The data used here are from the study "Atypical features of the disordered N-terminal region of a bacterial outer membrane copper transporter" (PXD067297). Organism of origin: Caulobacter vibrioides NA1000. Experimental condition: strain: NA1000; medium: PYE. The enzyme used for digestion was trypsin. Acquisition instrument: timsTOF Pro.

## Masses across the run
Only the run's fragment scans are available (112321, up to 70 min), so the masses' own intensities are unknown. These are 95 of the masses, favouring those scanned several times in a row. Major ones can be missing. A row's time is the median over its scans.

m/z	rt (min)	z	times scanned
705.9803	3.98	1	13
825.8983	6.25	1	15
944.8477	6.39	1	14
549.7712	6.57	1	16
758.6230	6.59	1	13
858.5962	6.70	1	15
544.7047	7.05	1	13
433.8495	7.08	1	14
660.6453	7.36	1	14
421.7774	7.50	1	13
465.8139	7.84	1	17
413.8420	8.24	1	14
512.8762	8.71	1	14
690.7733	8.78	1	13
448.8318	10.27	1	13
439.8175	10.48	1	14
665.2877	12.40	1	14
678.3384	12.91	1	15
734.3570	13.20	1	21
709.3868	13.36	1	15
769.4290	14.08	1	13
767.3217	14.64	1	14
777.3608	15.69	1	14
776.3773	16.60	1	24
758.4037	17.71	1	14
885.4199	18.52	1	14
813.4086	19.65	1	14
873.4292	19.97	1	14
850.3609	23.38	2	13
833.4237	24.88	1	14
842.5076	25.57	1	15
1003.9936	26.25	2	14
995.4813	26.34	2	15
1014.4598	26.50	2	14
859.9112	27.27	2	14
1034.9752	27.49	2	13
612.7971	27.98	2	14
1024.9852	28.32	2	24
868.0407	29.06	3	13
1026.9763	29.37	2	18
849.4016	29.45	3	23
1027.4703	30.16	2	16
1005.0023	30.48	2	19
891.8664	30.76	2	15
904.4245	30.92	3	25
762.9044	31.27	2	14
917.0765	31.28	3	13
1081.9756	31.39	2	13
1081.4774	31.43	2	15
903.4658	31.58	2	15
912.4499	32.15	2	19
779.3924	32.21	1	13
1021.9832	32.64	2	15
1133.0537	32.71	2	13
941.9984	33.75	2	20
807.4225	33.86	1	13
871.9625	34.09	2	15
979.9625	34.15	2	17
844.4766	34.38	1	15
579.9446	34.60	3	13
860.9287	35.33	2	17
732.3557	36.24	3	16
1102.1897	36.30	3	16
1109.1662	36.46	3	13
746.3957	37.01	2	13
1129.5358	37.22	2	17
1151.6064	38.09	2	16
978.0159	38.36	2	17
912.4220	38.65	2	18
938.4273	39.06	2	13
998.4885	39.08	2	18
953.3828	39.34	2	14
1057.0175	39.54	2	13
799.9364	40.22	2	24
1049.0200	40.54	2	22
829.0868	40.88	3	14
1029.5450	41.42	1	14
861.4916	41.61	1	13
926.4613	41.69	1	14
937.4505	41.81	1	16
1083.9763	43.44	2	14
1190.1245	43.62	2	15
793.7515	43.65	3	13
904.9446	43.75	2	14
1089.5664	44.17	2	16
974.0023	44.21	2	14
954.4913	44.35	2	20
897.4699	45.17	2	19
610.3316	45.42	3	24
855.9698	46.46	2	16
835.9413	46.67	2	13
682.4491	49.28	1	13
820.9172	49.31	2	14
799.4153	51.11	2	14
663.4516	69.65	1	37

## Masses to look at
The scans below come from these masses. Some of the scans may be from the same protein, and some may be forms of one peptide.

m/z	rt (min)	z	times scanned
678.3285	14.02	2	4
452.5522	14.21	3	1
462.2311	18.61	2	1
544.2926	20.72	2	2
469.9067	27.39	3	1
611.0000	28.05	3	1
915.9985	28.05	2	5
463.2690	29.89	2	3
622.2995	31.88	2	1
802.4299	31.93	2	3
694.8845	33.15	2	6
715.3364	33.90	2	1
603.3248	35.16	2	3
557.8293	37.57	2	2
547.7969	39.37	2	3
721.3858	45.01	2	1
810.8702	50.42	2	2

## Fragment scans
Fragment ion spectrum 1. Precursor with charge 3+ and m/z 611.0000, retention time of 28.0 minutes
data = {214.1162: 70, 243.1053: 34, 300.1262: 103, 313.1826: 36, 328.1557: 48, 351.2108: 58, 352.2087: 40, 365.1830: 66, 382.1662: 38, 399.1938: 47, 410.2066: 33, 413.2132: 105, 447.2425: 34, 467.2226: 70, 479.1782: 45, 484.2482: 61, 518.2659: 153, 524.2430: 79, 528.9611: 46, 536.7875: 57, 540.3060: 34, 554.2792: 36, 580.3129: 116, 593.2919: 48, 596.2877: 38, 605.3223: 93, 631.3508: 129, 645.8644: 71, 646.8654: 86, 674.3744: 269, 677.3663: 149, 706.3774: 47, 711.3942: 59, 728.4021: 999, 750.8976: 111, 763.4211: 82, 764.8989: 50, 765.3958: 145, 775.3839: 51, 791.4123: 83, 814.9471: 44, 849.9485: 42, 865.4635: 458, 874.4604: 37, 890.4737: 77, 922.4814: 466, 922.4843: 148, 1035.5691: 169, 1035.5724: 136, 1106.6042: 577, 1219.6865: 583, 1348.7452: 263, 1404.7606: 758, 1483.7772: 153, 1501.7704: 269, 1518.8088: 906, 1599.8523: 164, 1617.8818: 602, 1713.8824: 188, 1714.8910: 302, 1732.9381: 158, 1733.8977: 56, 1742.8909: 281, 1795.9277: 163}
Peak identities: 728.40 = y8; 1518.81 = y17; 1404.76 = y16; 1617.88 = y18; 1219.69 = y13; 1106.60 = y12; 865.46 = y9; 1714.89 = y19-17; 1501.77 = y17-17; 674.37 = y15^2; 1035.57 = y11; 1599.85 = y18-18; 518.27 = y6; 677.37 = b15-17^2; 922.48 = y10; 631.35 = y7; 750.90 = y17-18^2; 605.32 = parent-17^3; 524.24 = b6-17; 645.86 = y14^2; 214.12 = b2; 467.22 = b5-17; 484.25 = b5; 313.18 = b3; 410.21 = b4-17
Ranking:
- VNVNGGAIAIGHPIGASGAR	0.99
From: Acetyl-CoA acetyltransferase (CCNA_00544, A0A0H3C5Q0)

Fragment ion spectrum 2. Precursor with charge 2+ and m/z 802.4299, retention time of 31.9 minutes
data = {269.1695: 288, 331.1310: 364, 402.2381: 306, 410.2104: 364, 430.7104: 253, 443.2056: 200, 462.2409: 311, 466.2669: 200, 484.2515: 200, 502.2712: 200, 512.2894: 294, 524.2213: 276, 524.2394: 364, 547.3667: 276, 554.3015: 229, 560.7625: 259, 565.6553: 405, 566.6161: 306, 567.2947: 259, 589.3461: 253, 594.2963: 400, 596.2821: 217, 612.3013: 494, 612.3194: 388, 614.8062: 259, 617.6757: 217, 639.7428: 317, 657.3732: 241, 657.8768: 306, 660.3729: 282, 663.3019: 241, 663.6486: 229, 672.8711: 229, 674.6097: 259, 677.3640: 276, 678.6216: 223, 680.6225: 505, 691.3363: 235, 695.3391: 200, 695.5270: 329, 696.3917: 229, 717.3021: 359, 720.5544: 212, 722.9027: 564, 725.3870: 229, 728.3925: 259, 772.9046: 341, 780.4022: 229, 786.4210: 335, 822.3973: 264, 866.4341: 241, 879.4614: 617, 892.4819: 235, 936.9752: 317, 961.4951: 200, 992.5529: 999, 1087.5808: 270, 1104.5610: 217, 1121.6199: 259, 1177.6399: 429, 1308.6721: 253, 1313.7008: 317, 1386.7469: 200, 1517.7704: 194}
Compared with scan 1, this peptide measures about 227.13 Da lighter. Recurring here: that scan's b5. Moved by the same mass: that scan's y10 to 695.34 (y8 here), y12 to 879.46 (y10 here), y13 to 992.55 (y11 here), y16 to 1177.64 (y14 here).
Peak identities: 992.55 = y11; 879.46 = y10; 612.30 = b7; 1177.64 = y14; 594.30 = b7-18; 410.21 = b4-17; 524.24 = b6-17; 657.88 = b14^2 M+1; 677.36 = b15-17^2; 657.37 = b14^2; 892.48 = b10-17; 725.39 = b8; 484.25 = b5; 695.34 = y8
Ranking:
- VNVNGGAIAIGHPIGASG	0.85
- other	0.15
From: Acetyl-CoA acetyltransferase (CCNA_00544, A0A0H3C5Q0)

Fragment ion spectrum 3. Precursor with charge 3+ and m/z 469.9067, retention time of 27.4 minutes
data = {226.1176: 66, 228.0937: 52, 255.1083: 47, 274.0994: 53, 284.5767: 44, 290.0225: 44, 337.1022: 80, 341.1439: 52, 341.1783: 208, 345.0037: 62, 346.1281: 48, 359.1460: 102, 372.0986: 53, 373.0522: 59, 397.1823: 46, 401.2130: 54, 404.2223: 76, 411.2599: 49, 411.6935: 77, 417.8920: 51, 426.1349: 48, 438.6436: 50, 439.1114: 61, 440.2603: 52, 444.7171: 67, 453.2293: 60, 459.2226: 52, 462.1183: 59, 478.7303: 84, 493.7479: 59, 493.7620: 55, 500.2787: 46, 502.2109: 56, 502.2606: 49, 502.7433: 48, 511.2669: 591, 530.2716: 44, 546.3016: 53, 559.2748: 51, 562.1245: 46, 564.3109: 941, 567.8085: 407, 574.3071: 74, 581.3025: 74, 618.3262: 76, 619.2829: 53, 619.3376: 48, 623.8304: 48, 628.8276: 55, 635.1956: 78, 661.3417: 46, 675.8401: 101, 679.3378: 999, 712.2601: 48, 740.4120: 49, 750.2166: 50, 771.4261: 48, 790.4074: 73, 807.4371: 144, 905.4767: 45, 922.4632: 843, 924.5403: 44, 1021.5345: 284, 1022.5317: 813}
Peak identities: 679.34 = y5; 564.31 = y4; 922.46 = y7; 511.27 = y8^2; 567.81 = y9^2; 1021.53 = y8; 807.44 = y6; 675.84 = y11^2; 404.22 = y6^2; 618.33 = y10^2; 790.41 = y6-17; 453.23 = y7-17^2; 274.10 = b3; 546.30 = y4-18; 502.26 = y8-18^2; 661.34 = y5-18
Ranking:
- GDTIVDKDEFIR	0.99
From: Acetyl-CoA acetyltransferase (CCNA_00544, A0A0H3C5Q0)

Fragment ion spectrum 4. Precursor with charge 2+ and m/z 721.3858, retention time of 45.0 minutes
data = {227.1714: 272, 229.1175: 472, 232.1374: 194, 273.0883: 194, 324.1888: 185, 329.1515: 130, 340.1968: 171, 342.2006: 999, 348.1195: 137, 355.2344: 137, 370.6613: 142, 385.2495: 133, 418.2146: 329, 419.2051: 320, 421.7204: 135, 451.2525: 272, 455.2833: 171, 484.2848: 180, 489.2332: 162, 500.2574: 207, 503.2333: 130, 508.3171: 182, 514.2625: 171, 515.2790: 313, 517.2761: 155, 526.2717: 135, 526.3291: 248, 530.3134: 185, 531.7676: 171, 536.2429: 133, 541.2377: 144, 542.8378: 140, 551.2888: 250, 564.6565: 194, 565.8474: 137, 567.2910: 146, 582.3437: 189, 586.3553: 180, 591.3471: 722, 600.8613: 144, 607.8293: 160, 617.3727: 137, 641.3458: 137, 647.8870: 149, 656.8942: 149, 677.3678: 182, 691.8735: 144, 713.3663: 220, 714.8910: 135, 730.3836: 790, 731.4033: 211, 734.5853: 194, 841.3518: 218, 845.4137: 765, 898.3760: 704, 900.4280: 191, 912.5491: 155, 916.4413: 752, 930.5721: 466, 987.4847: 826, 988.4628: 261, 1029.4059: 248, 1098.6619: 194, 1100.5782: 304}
Peak identities: 342.20 = b3; 987.48 = y10; 730.38 = y7; 845.41 = y8; 916.44 = y9; 229.12 = b2; 1100.58 = y11; 526.33 = b5; 713.37 = y7-17; 232.14 = y2; 324.19 = b3-18; 508.32 = b5-18; 455.28 = b4; 489.23 = y5; 329.15 = y3-18
Ranking:
- DLLLAADQLAADGR	0.99
From: Protein-glutamine gamma-glutamyltransferase-like C-terminal domain-containing protein (CCNA_03887, A0A0H3IA71)

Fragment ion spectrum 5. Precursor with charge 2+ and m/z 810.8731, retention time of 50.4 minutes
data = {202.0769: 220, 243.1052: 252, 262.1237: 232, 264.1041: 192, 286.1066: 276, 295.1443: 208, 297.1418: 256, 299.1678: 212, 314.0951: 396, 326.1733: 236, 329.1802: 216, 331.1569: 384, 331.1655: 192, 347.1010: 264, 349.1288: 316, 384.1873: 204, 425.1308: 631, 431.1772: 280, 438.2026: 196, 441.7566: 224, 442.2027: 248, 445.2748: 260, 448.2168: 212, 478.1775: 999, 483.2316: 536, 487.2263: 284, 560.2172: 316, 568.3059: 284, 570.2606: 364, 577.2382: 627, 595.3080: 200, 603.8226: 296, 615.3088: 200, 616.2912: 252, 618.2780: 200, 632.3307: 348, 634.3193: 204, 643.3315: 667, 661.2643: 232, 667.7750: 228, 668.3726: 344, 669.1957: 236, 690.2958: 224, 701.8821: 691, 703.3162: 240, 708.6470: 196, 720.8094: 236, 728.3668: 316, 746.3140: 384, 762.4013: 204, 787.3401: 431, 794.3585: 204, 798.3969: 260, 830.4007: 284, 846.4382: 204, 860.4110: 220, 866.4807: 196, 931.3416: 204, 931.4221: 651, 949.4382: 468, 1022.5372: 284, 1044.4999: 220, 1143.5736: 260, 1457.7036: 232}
Peak identities: 478.18 = y4; 931.42 = b9; 577.24 = y5; 483.23 = b5-18; 787.34 = y7-18; 570.26 = b6-18; 349.13 = y3; 560.22 = y5-17; 431.18 = internal-SDLD; 1143.57 = b11; 703.32 = b7; 1044.50 = b10
Ranking:
- AGWSVSDLDLVESNE	0.65
- other	0.35
From: Acetyl-CoA acetyltransferase (CCNA_00544, A0A0H3C5Q0), if the peptide is right

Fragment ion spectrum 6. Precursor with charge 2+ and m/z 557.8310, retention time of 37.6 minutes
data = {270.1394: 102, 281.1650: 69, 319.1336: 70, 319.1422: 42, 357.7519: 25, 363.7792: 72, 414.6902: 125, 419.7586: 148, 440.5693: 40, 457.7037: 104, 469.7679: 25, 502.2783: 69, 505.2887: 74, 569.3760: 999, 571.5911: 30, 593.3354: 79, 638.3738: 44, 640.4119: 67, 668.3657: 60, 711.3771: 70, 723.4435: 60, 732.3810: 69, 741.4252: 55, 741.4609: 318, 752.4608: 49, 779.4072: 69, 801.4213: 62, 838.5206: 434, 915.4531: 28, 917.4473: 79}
Peak identities: 569.38 = y5; 838.52 = y8; 741.46 = y7; 419.76 = y8^2; 640.41 = y6; 723.44 = y7-18
Ranking:
- LYPTAPLLAR	0.90
From: Cytochrome P450 family protein (CCNA_03092, A0A0H3CCC4)

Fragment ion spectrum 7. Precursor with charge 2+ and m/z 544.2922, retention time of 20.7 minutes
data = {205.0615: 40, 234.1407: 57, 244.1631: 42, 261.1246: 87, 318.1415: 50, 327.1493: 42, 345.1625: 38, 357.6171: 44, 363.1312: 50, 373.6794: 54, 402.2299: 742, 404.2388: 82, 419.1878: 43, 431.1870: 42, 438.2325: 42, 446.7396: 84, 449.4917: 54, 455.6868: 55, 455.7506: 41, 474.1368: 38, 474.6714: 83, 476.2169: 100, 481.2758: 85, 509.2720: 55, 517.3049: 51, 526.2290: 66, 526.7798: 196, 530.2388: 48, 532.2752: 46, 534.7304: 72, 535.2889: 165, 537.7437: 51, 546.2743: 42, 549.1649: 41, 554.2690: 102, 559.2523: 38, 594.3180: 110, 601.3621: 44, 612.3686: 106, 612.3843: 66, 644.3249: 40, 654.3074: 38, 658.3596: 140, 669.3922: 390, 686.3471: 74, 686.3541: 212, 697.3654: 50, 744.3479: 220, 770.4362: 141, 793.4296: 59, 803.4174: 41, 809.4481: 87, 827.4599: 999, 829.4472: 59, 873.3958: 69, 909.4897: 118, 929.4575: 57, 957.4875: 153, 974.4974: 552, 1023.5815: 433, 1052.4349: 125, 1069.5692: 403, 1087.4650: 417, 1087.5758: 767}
Peak identities: 827.46 = y9; 1087.58 = parent; 402.23 = y4; 974.50 = y10; 669.39 = y7; 686.35 = b7; 535.29 = parent-18^2; 957.49 = y10-17; 770.44 = y8; 658.36 = a7; 612.37 = y6; 476.22 = b5; 261.12 = b2; 809.45 = y9-18; 234.14 = y2; 509.27 = b6-64; 363.13 = internal-M[Oxidation]GTG; 419.19 = b4; 205.06 = internal-M[Oxidation]G
Ranking:
- IM[Oxidation]GTGPIPASK	0.99
From: Acetyl-CoA acetyltransferase (CCNA_00544, A0A0H3C5Q0)

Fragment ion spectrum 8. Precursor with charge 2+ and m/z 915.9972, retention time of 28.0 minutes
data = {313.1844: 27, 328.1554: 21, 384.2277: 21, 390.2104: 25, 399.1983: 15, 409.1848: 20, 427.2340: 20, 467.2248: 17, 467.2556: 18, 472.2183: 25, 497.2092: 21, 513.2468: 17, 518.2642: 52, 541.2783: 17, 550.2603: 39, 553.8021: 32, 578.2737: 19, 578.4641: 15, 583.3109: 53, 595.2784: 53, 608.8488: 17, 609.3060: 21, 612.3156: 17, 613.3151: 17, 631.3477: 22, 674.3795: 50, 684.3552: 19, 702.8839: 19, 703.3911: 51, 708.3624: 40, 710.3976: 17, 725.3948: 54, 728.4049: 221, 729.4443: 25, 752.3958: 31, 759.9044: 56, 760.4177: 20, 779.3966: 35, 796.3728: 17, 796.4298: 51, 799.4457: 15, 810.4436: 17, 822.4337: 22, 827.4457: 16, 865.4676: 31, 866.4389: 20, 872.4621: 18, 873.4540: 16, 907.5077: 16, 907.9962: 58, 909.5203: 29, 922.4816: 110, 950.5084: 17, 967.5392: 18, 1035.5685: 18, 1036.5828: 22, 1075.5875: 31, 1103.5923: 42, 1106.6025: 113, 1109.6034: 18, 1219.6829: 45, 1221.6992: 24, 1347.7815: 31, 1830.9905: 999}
Same neutral mass as scan 1, in a different charge state and at about the same time. The peaks in common include that scan's y7, y8, y9, y10, y11, y12, y13 and y15^2.
Peak identities: 1830.99 = parent; 728.40 = y8; 1106.60 = y12; 922.48 = y10; 759.90 = y17^2; 725.39 = b8; 595.28 = b7-17; 518.26 = y6; 796.43 = b9; 674.38 = y15^2; 1219.68 = y13; 1103.59 = b12; 708.36 = b8-17; 779.40 = b9-17; 553.80 = y12^2; 865.47 = y9; 909.52 = b10; 313.18 = b3; 390.21 = y4; 631.35 = y7; 427.23 = b4; 702.88 = y16^2; 1035.57 = y11; 467.22 = b5-17; 710.40 = y8-18; 541.28 = b6; 612.32 = b7
Ranking:
- VNVNGGAIAIGHPIGASGAR	0.99
From: Acetyl-CoA acetyltransferase (CCNA_00544, A0A0H3C5Q0)

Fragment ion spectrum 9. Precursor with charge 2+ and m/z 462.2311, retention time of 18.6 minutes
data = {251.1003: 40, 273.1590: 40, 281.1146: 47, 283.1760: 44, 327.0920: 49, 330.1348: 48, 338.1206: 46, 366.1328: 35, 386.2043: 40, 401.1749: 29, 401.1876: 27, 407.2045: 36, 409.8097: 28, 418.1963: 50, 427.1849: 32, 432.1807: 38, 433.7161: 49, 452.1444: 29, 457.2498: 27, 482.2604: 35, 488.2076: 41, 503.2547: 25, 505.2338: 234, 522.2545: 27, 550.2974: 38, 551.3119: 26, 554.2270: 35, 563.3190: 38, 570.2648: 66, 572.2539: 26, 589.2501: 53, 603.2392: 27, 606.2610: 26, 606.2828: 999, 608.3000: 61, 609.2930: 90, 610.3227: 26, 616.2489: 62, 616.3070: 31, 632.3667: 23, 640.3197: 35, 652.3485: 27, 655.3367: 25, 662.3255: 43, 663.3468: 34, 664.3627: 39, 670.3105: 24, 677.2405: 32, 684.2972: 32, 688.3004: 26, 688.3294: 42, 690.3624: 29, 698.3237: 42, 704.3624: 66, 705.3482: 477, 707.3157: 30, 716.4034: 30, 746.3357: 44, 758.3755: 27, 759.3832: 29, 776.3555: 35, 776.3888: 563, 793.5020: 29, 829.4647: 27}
Peak identities: 606.28 = y5; 776.39 = y7; 705.35 = y6; 505.23 = y4; 589.25 = y5-17; 418.20 = y3; 688.33 = y6-17; 488.21 = y4-17; 616.31 = b6-18; 401.17 = y3-17; 758.38 = y7-18
Ranking:
- FAVTSQN[Deamidated]R	0.75
- FAVTSQ[Deamidated]NR	0.25
The doubt is over which residue is modified.
From: Acetyl-CoA acetyltransferase (CCNA_00544, A0A0H3C5Q0)

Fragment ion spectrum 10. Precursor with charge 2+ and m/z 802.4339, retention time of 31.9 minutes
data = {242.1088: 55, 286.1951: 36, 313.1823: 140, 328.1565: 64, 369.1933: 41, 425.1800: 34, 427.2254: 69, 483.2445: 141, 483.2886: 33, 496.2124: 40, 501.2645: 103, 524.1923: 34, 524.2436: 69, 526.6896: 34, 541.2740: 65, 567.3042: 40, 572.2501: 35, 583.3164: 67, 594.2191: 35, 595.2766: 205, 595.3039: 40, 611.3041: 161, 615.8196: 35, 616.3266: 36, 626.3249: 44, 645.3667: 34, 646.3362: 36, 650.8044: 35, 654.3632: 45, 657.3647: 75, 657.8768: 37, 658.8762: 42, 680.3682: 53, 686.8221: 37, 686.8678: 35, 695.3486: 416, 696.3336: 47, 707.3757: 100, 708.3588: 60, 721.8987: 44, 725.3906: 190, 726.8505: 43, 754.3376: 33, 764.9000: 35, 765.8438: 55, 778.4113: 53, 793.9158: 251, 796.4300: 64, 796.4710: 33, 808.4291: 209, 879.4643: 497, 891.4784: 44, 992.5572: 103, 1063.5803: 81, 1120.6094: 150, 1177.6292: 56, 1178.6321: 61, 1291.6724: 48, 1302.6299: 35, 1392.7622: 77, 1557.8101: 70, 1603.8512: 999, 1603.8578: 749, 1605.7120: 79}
The same precursor as scan 2 and at about the same time. Recurring here: that scan's b8, b14^2, y8, y10, y11 and y14.
Peak identities: 1603.85 = parent; 879.46 = y10; 695.35 = y8; 793.92 = parent-17^2; 808.43 = y9; 595.28 = b7-17; 725.39 = b8; 1120.61 = y13; 313.18 = b3; 501.26 = y6; 992.56 = y11; 707.38 = b8-18; 1063.58 = y12; 657.36 = b14^2; 427.23 = b4; 524.24 = b6-17; 541.27 = b6; 796.43 = b9; 1178.63 = y14 M+1; 708.36 = b8-17; 1177.63 = y14; 778.41 = b9-18; 1291.67 = y15; 646.34 = y15^2; 686.87 = y16-18^2; 764.90 = b17^2
Ranking:
- VNVNGGAIAIGHPIGASG	0.99
From: Acetyl-CoA acetyltransferase (CCNA_00544, A0A0H3C5Q0)

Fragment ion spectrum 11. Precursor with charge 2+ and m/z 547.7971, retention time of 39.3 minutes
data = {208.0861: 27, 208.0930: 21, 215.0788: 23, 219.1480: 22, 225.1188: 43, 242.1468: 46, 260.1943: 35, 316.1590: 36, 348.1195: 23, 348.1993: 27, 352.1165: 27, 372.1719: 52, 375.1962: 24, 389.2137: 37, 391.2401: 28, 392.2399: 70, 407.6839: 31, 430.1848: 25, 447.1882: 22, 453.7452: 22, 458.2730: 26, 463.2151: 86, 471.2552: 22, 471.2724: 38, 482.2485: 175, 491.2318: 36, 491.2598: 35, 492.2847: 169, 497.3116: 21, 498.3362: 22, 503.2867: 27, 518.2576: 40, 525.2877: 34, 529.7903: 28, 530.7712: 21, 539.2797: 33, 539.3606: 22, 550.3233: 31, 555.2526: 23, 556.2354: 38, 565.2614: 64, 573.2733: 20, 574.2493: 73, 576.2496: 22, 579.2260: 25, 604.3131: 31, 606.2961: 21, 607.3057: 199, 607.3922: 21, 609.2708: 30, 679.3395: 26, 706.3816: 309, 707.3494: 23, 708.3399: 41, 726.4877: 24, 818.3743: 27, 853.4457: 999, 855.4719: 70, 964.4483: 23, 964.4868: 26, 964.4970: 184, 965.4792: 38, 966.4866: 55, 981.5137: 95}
Peak identities: 853.45 = y7; 706.38 = y6; 607.31 = y5; 482.25 = y8-18^2; 492.28 = y4; 981.51 = y8; 463.22 = internal-FVDT; 242.15 = b2; 389.21 = b3; 260.19 = y2; 491.26 = y8^2; 539.28 = parent-17^2; 391.24 = y3; 818.37 = b7-17; 964.49 = y8-17; 348.12 = internal-DTM; 447.19 = internal-VDTM; 471.26 = b4-17
Ranking:
- LQFVDTMIK	0.99
From: Acetyl-CoA acetyltransferase (CCNA_00544, A0A0H3C5Q0)

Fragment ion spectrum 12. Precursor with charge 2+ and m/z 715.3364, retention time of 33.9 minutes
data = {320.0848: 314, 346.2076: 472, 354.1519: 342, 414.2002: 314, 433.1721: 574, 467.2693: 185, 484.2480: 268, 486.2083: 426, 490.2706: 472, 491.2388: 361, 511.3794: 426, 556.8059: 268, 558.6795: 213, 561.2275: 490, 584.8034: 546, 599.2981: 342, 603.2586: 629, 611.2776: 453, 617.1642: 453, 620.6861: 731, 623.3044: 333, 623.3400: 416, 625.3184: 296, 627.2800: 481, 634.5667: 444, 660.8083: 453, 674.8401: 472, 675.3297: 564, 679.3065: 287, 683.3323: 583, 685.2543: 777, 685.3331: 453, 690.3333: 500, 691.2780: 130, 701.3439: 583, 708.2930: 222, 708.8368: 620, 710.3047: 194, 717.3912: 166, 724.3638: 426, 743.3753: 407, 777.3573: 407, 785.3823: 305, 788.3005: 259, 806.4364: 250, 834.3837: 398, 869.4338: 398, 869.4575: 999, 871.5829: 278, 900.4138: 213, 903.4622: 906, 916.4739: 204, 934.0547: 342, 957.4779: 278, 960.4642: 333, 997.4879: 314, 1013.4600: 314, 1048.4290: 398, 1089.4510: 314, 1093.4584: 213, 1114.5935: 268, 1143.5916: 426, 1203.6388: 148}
Peak identities: 683.33 = parent-64^2; 433.17 = b4; 561.23 = b5; 490.27 = y4-18; 869.43 = y7; 491.24 = y4-17; 623.30 = y5; 320.08 = b3; 997.49 = y8; 708.29 = b6; 691.28 = b6-17
Ranking:
- M[Oxidation]GDLQFVDTM[Oxidation]IK	0.90
From: Acetyl-CoA acetyltransferase (CCNA_00544, A0A0H3C5Q0)

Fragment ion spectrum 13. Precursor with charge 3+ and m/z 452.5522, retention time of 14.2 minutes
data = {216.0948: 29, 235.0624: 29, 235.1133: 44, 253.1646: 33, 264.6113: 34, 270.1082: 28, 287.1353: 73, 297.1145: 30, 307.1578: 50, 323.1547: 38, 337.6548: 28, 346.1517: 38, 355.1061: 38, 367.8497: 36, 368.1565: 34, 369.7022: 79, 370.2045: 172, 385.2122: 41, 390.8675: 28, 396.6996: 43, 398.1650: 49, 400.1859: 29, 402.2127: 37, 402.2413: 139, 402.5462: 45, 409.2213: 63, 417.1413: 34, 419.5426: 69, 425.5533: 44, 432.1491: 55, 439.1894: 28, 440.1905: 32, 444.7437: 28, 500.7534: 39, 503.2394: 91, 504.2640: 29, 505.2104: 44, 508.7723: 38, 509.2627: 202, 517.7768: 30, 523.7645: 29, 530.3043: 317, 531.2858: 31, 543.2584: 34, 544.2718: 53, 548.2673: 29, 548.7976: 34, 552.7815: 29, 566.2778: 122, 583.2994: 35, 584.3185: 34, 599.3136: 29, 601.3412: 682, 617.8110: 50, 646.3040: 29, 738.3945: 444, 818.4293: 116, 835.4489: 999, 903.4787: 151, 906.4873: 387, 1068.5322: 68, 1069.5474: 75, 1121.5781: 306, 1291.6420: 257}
Peak identities: 835.45 = y7; 601.34 = y5; 738.39 = y6; 906.49 = y8; 530.30 = y4; 1121.58 = y10; 509.26 = y9-17^2; 402.24 = y3; 818.43 = y7-17; 369.70 = y6^2; 287.14 = internal-SQA; 432.15 = b4-18; 584.32 = y5-17; 517.78 = y9^2; 216.09 = internal-SQ; 552.78 = y10-17^2
Ranking:
- SM[Oxidation]SQAPHAQNLR	0.99
From: Acetyl-CoA acetyltransferase (CCNA_00544, A0A0H3C5Q0)

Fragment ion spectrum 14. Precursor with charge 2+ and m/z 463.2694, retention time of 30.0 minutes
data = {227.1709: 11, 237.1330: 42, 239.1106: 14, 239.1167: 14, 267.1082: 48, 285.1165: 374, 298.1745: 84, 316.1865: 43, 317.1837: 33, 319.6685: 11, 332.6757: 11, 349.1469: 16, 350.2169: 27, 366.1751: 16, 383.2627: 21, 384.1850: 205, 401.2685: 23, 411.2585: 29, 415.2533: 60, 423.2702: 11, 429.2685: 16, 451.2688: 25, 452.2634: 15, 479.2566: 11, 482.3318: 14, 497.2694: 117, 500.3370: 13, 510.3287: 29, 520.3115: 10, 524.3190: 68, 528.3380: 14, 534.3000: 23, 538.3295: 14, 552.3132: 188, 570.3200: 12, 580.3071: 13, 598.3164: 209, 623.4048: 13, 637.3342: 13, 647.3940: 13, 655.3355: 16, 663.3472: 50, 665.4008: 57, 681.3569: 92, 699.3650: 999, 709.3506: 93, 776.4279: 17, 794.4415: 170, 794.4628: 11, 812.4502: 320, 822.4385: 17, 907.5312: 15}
Peak identities: 699.37 = y6; 285.12 = y2; 812.45 = y7; 598.32 = y5; 384.19 = y3; 794.44 = y7-18; 497.27 = y4; 681.36 = y6-18; 298.17 = internal-LTT-18; 415.25 = internal-TTLV; 267.11 = y2-18; 316.19 = internal-LTT; 237.13 = internal-VH; 411.26 = b4-18; 350.22 = internal-LVH; 429.27 = b4; 366.18 = y3-18; 623.40 = b6-18; 580.31 = y5-18; 479.26 = y4-18; 227.17 = b2
Ranking:
- ILTTLVHE	0.99
From: Acetyl-CoA acetyltransferase (CCNA_00544, A0A0H3C5Q0)

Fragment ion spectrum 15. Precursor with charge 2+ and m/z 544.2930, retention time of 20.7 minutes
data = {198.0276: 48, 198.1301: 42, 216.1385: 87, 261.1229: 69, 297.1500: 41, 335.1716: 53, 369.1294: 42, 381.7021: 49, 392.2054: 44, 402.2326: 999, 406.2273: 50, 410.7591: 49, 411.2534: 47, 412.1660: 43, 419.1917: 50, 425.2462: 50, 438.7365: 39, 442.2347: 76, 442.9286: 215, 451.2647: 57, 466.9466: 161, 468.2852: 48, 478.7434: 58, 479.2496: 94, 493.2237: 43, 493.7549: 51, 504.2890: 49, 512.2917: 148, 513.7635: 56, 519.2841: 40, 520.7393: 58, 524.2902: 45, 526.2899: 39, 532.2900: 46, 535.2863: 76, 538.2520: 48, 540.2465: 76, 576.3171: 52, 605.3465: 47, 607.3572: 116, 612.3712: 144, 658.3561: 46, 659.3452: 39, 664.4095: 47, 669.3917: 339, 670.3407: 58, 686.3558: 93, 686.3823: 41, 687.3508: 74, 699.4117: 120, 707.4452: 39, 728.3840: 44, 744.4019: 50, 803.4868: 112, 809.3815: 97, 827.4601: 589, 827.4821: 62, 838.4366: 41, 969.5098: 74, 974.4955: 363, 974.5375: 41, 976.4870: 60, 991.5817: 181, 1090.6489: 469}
The same precursor as scan 7 and at about the same time. The peaks in common include that scan's b2, b4, b7, y4, y6, y7, y9 and y10.
Peak identities: 402.23 = y4; 827.46 = y9; 974.50 = y10; 669.39 = y7; 512.29 = parent-64^2; 612.37 = y6; 686.36 = b7; 535.29 = parent-18^2; 261.12 = b2; 478.74 = y10-18^2; 419.19 = b4; 658.36 = a7
Ranking:
- IM[Oxidation]GTGPIPASK	0.99
From: Acetyl-CoA acetyltransferase (CCNA_00544, A0A0H3C5Q0)

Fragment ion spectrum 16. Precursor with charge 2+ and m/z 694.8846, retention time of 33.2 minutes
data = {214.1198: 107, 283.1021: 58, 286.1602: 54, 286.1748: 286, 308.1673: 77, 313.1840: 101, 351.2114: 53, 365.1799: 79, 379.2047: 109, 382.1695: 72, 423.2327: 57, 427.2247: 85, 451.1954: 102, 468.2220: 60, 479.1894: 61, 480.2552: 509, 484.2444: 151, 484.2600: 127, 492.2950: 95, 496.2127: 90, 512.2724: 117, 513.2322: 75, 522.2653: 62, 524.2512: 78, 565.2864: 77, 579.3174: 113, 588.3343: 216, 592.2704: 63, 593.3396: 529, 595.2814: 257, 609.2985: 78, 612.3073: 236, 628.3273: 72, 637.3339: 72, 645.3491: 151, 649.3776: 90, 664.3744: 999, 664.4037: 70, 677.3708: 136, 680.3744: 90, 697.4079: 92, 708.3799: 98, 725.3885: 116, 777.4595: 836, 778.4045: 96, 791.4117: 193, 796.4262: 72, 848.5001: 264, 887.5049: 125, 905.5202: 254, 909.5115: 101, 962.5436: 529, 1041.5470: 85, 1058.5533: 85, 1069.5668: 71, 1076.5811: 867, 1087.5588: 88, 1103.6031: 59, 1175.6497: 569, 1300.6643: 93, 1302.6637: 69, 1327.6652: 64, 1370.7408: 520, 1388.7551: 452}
Relative to scan 2, the neutral mass is about 215.09 Da lighter. Recurring here: scan 2's b5, b7 and b8. Shifted by that mass: scan 2's y8 to 480.26 (y5 here), y10 to 664.37 (y7 here), y11 to 777.46 (y8 here), y14 to 962.54 (y11 here).
Peak identities: 664.37 = y7; 1076.58 = y12; 777.46 = y8; 1175.65 = y13; 962.54 = y11; 593.34 = y6; 480.26 = y5; 1388.76 = parent; 286.17 = y3; 848.50 = y9; 595.28 = b7-17; 905.52 = y10; 612.31 = b7; 588.33 = y13^2; 484.24 = b5; 645.35 = y14^2; 725.39 = b8; 379.20 = internal-AIGH; 214.12 = b2; 313.18 = b3; 909.51 = b10; 427.22 = b4; 524.25 = b6-17; 796.43 = b9; 1103.60 = b12; 423.23 = y4
Ranking:
- VNVNGGAIAIGHPIG	0.99
From: Acetyl-CoA acetyltransferase (CCNA_00544, A0A0H3C5Q0)

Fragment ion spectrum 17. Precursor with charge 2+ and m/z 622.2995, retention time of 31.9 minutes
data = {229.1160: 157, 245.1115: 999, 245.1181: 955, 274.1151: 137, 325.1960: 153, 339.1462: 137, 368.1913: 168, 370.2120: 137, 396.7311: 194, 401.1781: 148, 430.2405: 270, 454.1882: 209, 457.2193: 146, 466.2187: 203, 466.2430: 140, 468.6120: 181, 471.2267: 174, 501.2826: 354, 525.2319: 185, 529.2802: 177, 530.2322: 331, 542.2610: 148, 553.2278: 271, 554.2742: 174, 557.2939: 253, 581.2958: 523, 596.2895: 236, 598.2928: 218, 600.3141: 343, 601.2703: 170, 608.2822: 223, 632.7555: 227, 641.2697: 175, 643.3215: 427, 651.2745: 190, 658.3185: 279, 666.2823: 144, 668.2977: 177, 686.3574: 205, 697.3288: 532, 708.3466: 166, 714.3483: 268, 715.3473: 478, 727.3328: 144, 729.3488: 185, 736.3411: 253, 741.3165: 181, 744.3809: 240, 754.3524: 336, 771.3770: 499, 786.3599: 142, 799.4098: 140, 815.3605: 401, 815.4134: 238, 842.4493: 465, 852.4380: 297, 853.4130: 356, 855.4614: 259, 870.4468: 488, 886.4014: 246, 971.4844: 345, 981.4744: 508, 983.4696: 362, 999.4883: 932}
Peak identities: 245.11 = y2; 999.49 = b10; 697.33 = b7-17; 981.47 = b10-18; 771.38 = b8; 870.45 = b9; 842.45 = a9; 643.32 = b6; 853.41 = b9-17; 501.28 = a5; 754.35 = b8-17; 852.44 = b9-18; 714.35 = b7; 686.36 = a7; 529.28 = b5; 786.36 = y8
Ranking:
- IASWANAGVEPE	0.99
From: Acetyl-CoA acetyltransferase (CCNA_00544, A0A0H3C5Q0)

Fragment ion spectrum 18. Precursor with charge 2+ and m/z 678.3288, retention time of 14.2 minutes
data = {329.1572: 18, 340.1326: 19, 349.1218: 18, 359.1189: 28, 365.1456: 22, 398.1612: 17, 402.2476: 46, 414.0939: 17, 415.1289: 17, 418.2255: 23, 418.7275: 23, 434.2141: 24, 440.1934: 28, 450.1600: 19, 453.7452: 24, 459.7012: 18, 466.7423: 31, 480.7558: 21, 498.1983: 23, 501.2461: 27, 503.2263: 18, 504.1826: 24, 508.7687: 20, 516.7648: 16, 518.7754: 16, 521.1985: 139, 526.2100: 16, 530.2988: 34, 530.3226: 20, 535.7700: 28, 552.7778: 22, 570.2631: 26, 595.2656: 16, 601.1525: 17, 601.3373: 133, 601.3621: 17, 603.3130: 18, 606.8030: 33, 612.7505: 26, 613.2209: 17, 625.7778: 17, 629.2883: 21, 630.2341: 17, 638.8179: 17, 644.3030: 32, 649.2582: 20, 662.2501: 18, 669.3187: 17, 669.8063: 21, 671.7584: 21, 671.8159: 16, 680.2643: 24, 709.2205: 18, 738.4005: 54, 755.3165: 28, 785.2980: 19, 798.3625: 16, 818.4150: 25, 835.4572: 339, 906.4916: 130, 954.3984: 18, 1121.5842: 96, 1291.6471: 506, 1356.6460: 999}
The same neutral mass as scan 13, at another charge and at about the same time. Recurring here: scan 13's y3, y4, y5, y6, y7, y8 and y10.
Peak identities: 835.46 = y7; 521.20 = b5; 601.34 = y5; 906.49 = y8; 1121.58 = y10; 738.40 = y6; 402.25 = y3; 530.30 = y4; 755.32 = b7; 818.42 = y7-17; 434.21 = internal-QAPH; 453.75 = y8^2; 504.18 = b5-17; 418.73 = y7^2 M+1; 418.23 = y7^2; 552.78 = y10-17^2; 669.81 = parent-17^2; 450.16 = b4; 954.40 = b9; 669.32 = parent-18^2; 526.21 = b10-17^2
Ranking:
- SM[Oxidation]SQAPHAQNLR	0.99
From: Acetyl-CoA acetyltransferase (CCNA_00544, A0A0H3C5Q0)

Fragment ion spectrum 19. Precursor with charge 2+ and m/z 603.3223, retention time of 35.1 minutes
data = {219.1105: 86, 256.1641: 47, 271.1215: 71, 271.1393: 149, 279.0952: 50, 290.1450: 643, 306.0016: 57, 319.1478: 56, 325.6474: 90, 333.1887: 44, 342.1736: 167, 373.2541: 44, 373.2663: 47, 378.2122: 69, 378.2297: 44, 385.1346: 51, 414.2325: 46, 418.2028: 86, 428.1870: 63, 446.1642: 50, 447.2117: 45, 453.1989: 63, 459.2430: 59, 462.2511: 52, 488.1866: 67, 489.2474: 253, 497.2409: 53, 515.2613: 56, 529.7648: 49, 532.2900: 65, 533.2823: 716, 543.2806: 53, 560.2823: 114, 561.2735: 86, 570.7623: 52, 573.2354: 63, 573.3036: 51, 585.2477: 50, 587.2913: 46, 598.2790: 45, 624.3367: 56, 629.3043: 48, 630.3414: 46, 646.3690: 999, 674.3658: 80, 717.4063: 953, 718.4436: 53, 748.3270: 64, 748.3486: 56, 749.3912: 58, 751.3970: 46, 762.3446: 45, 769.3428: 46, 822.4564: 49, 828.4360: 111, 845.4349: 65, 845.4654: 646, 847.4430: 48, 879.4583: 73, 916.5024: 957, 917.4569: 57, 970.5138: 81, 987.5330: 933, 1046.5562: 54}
Peak identities: 646.37 = y5; 916.50 = y8; 717.41 = y6; 987.53 = y9; 533.28 = y4; 845.47 = y7; 290.15 = b3; 489.25 = b5; 342.17 = internal-AAQA; 271.14 = internal-AAQ; 560.28 = b6; 828.44 = y7-17; 219.11 = b2; 970.51 = y9-17; 532.29 = a6; 373.25 = y3
Ranking:
- AFAAQALC[Carbamidomethyl]VVR	0.99
From: Acetyl-CoA acetyltransferase (CCNA_00544, A0A0H3C5Q0)

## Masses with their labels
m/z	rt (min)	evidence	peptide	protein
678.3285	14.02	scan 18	SM[Oxidation]SQAPHAQNLR	Acetyl-CoA acetyltransferase (A0A0H3C5Q0)
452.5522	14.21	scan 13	SM[Oxidation]SQAPHAQNLR	Acetyl-CoA acetyltransferase (A0A0H3C5Q0)
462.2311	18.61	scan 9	FAVTSQN[Deamidated]R (site uncertain)	Acetyl-CoA acetyltransferase (A0A0H3C5Q0)
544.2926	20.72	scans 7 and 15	IM[Oxidation]GTGPIPASK	Acetyl-CoA acetyltransferase (A0A0H3C5Q0)
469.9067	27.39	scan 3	GDTIVDKDEFIR	Acetyl-CoA acetyltransferase (A0A0H3C5Q0)
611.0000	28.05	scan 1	VNVNGGAIAIGHPIGASGAR	Acetyl-CoA acetyltransferase (A0A0H3C5Q0)
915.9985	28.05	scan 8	VNVNGGAIAIGHPIGASGAR	Acetyl-CoA acetyltransferase (A0A0H3C5Q0)
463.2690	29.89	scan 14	ILTTLVHE	Acetyl-CoA acetyltransferase (A0A0H3C5Q0)
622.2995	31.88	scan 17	IASWANAGVEPE	Acetyl-CoA acetyltransferase (A0A0H3C5Q0)
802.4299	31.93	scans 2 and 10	VNVNGGAIAIGHPIGASG	Acetyl-CoA acetyltransferase (A0A0H3C5Q0)
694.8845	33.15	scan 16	VNVNGGAIAIGHPIG	Acetyl-CoA acetyltransferase (A0A0H3C5Q0)
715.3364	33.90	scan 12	M[Oxidation]GDLQFVDTM[Oxidation]IK	Acetyl-CoA acetyltransferase (A0A0H3C5Q0)
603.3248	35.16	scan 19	AFAAQALC[Carbamidomethyl]VVR	Acetyl-CoA acetyltransferase (A0A0H3C5Q0)
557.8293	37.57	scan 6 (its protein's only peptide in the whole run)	LYPTAPLLAR	Cytochrome P450 family protein (A0A0H3CCC4) (rests on one peptide)
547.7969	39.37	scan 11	LQFVDTMIK	Acetyl-CoA acetyltransferase (A0A0H3C5Q0)
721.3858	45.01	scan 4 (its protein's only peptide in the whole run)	DLLLAADQLAADGR	Protein-glutamine gamma-glutamyltransferase-like C-terminal domain-containing protein (A0A0H3IA71) (rests on one peptide)
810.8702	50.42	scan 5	AGWSVSDLDLVESNE (uncertain)	Acetyl-CoA acetyltransferase (A0A0H3C5Q0), if the peptide is right

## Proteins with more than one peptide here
- Scans 1, 2, 3, 7, 8, 9, 10, 11, 12, 13, 14, 15, 16, 17, 18 and 19: 12 peptides of Acetyl-CoA acetyltransferase (CCNA_00544, A0A0H3C5Q0). These scans cover residues 117-128, 133-144, 177-184, 208-219, 274-296, 317-327 and 336-363 of its 391 residues. Scan 5 may belong here too.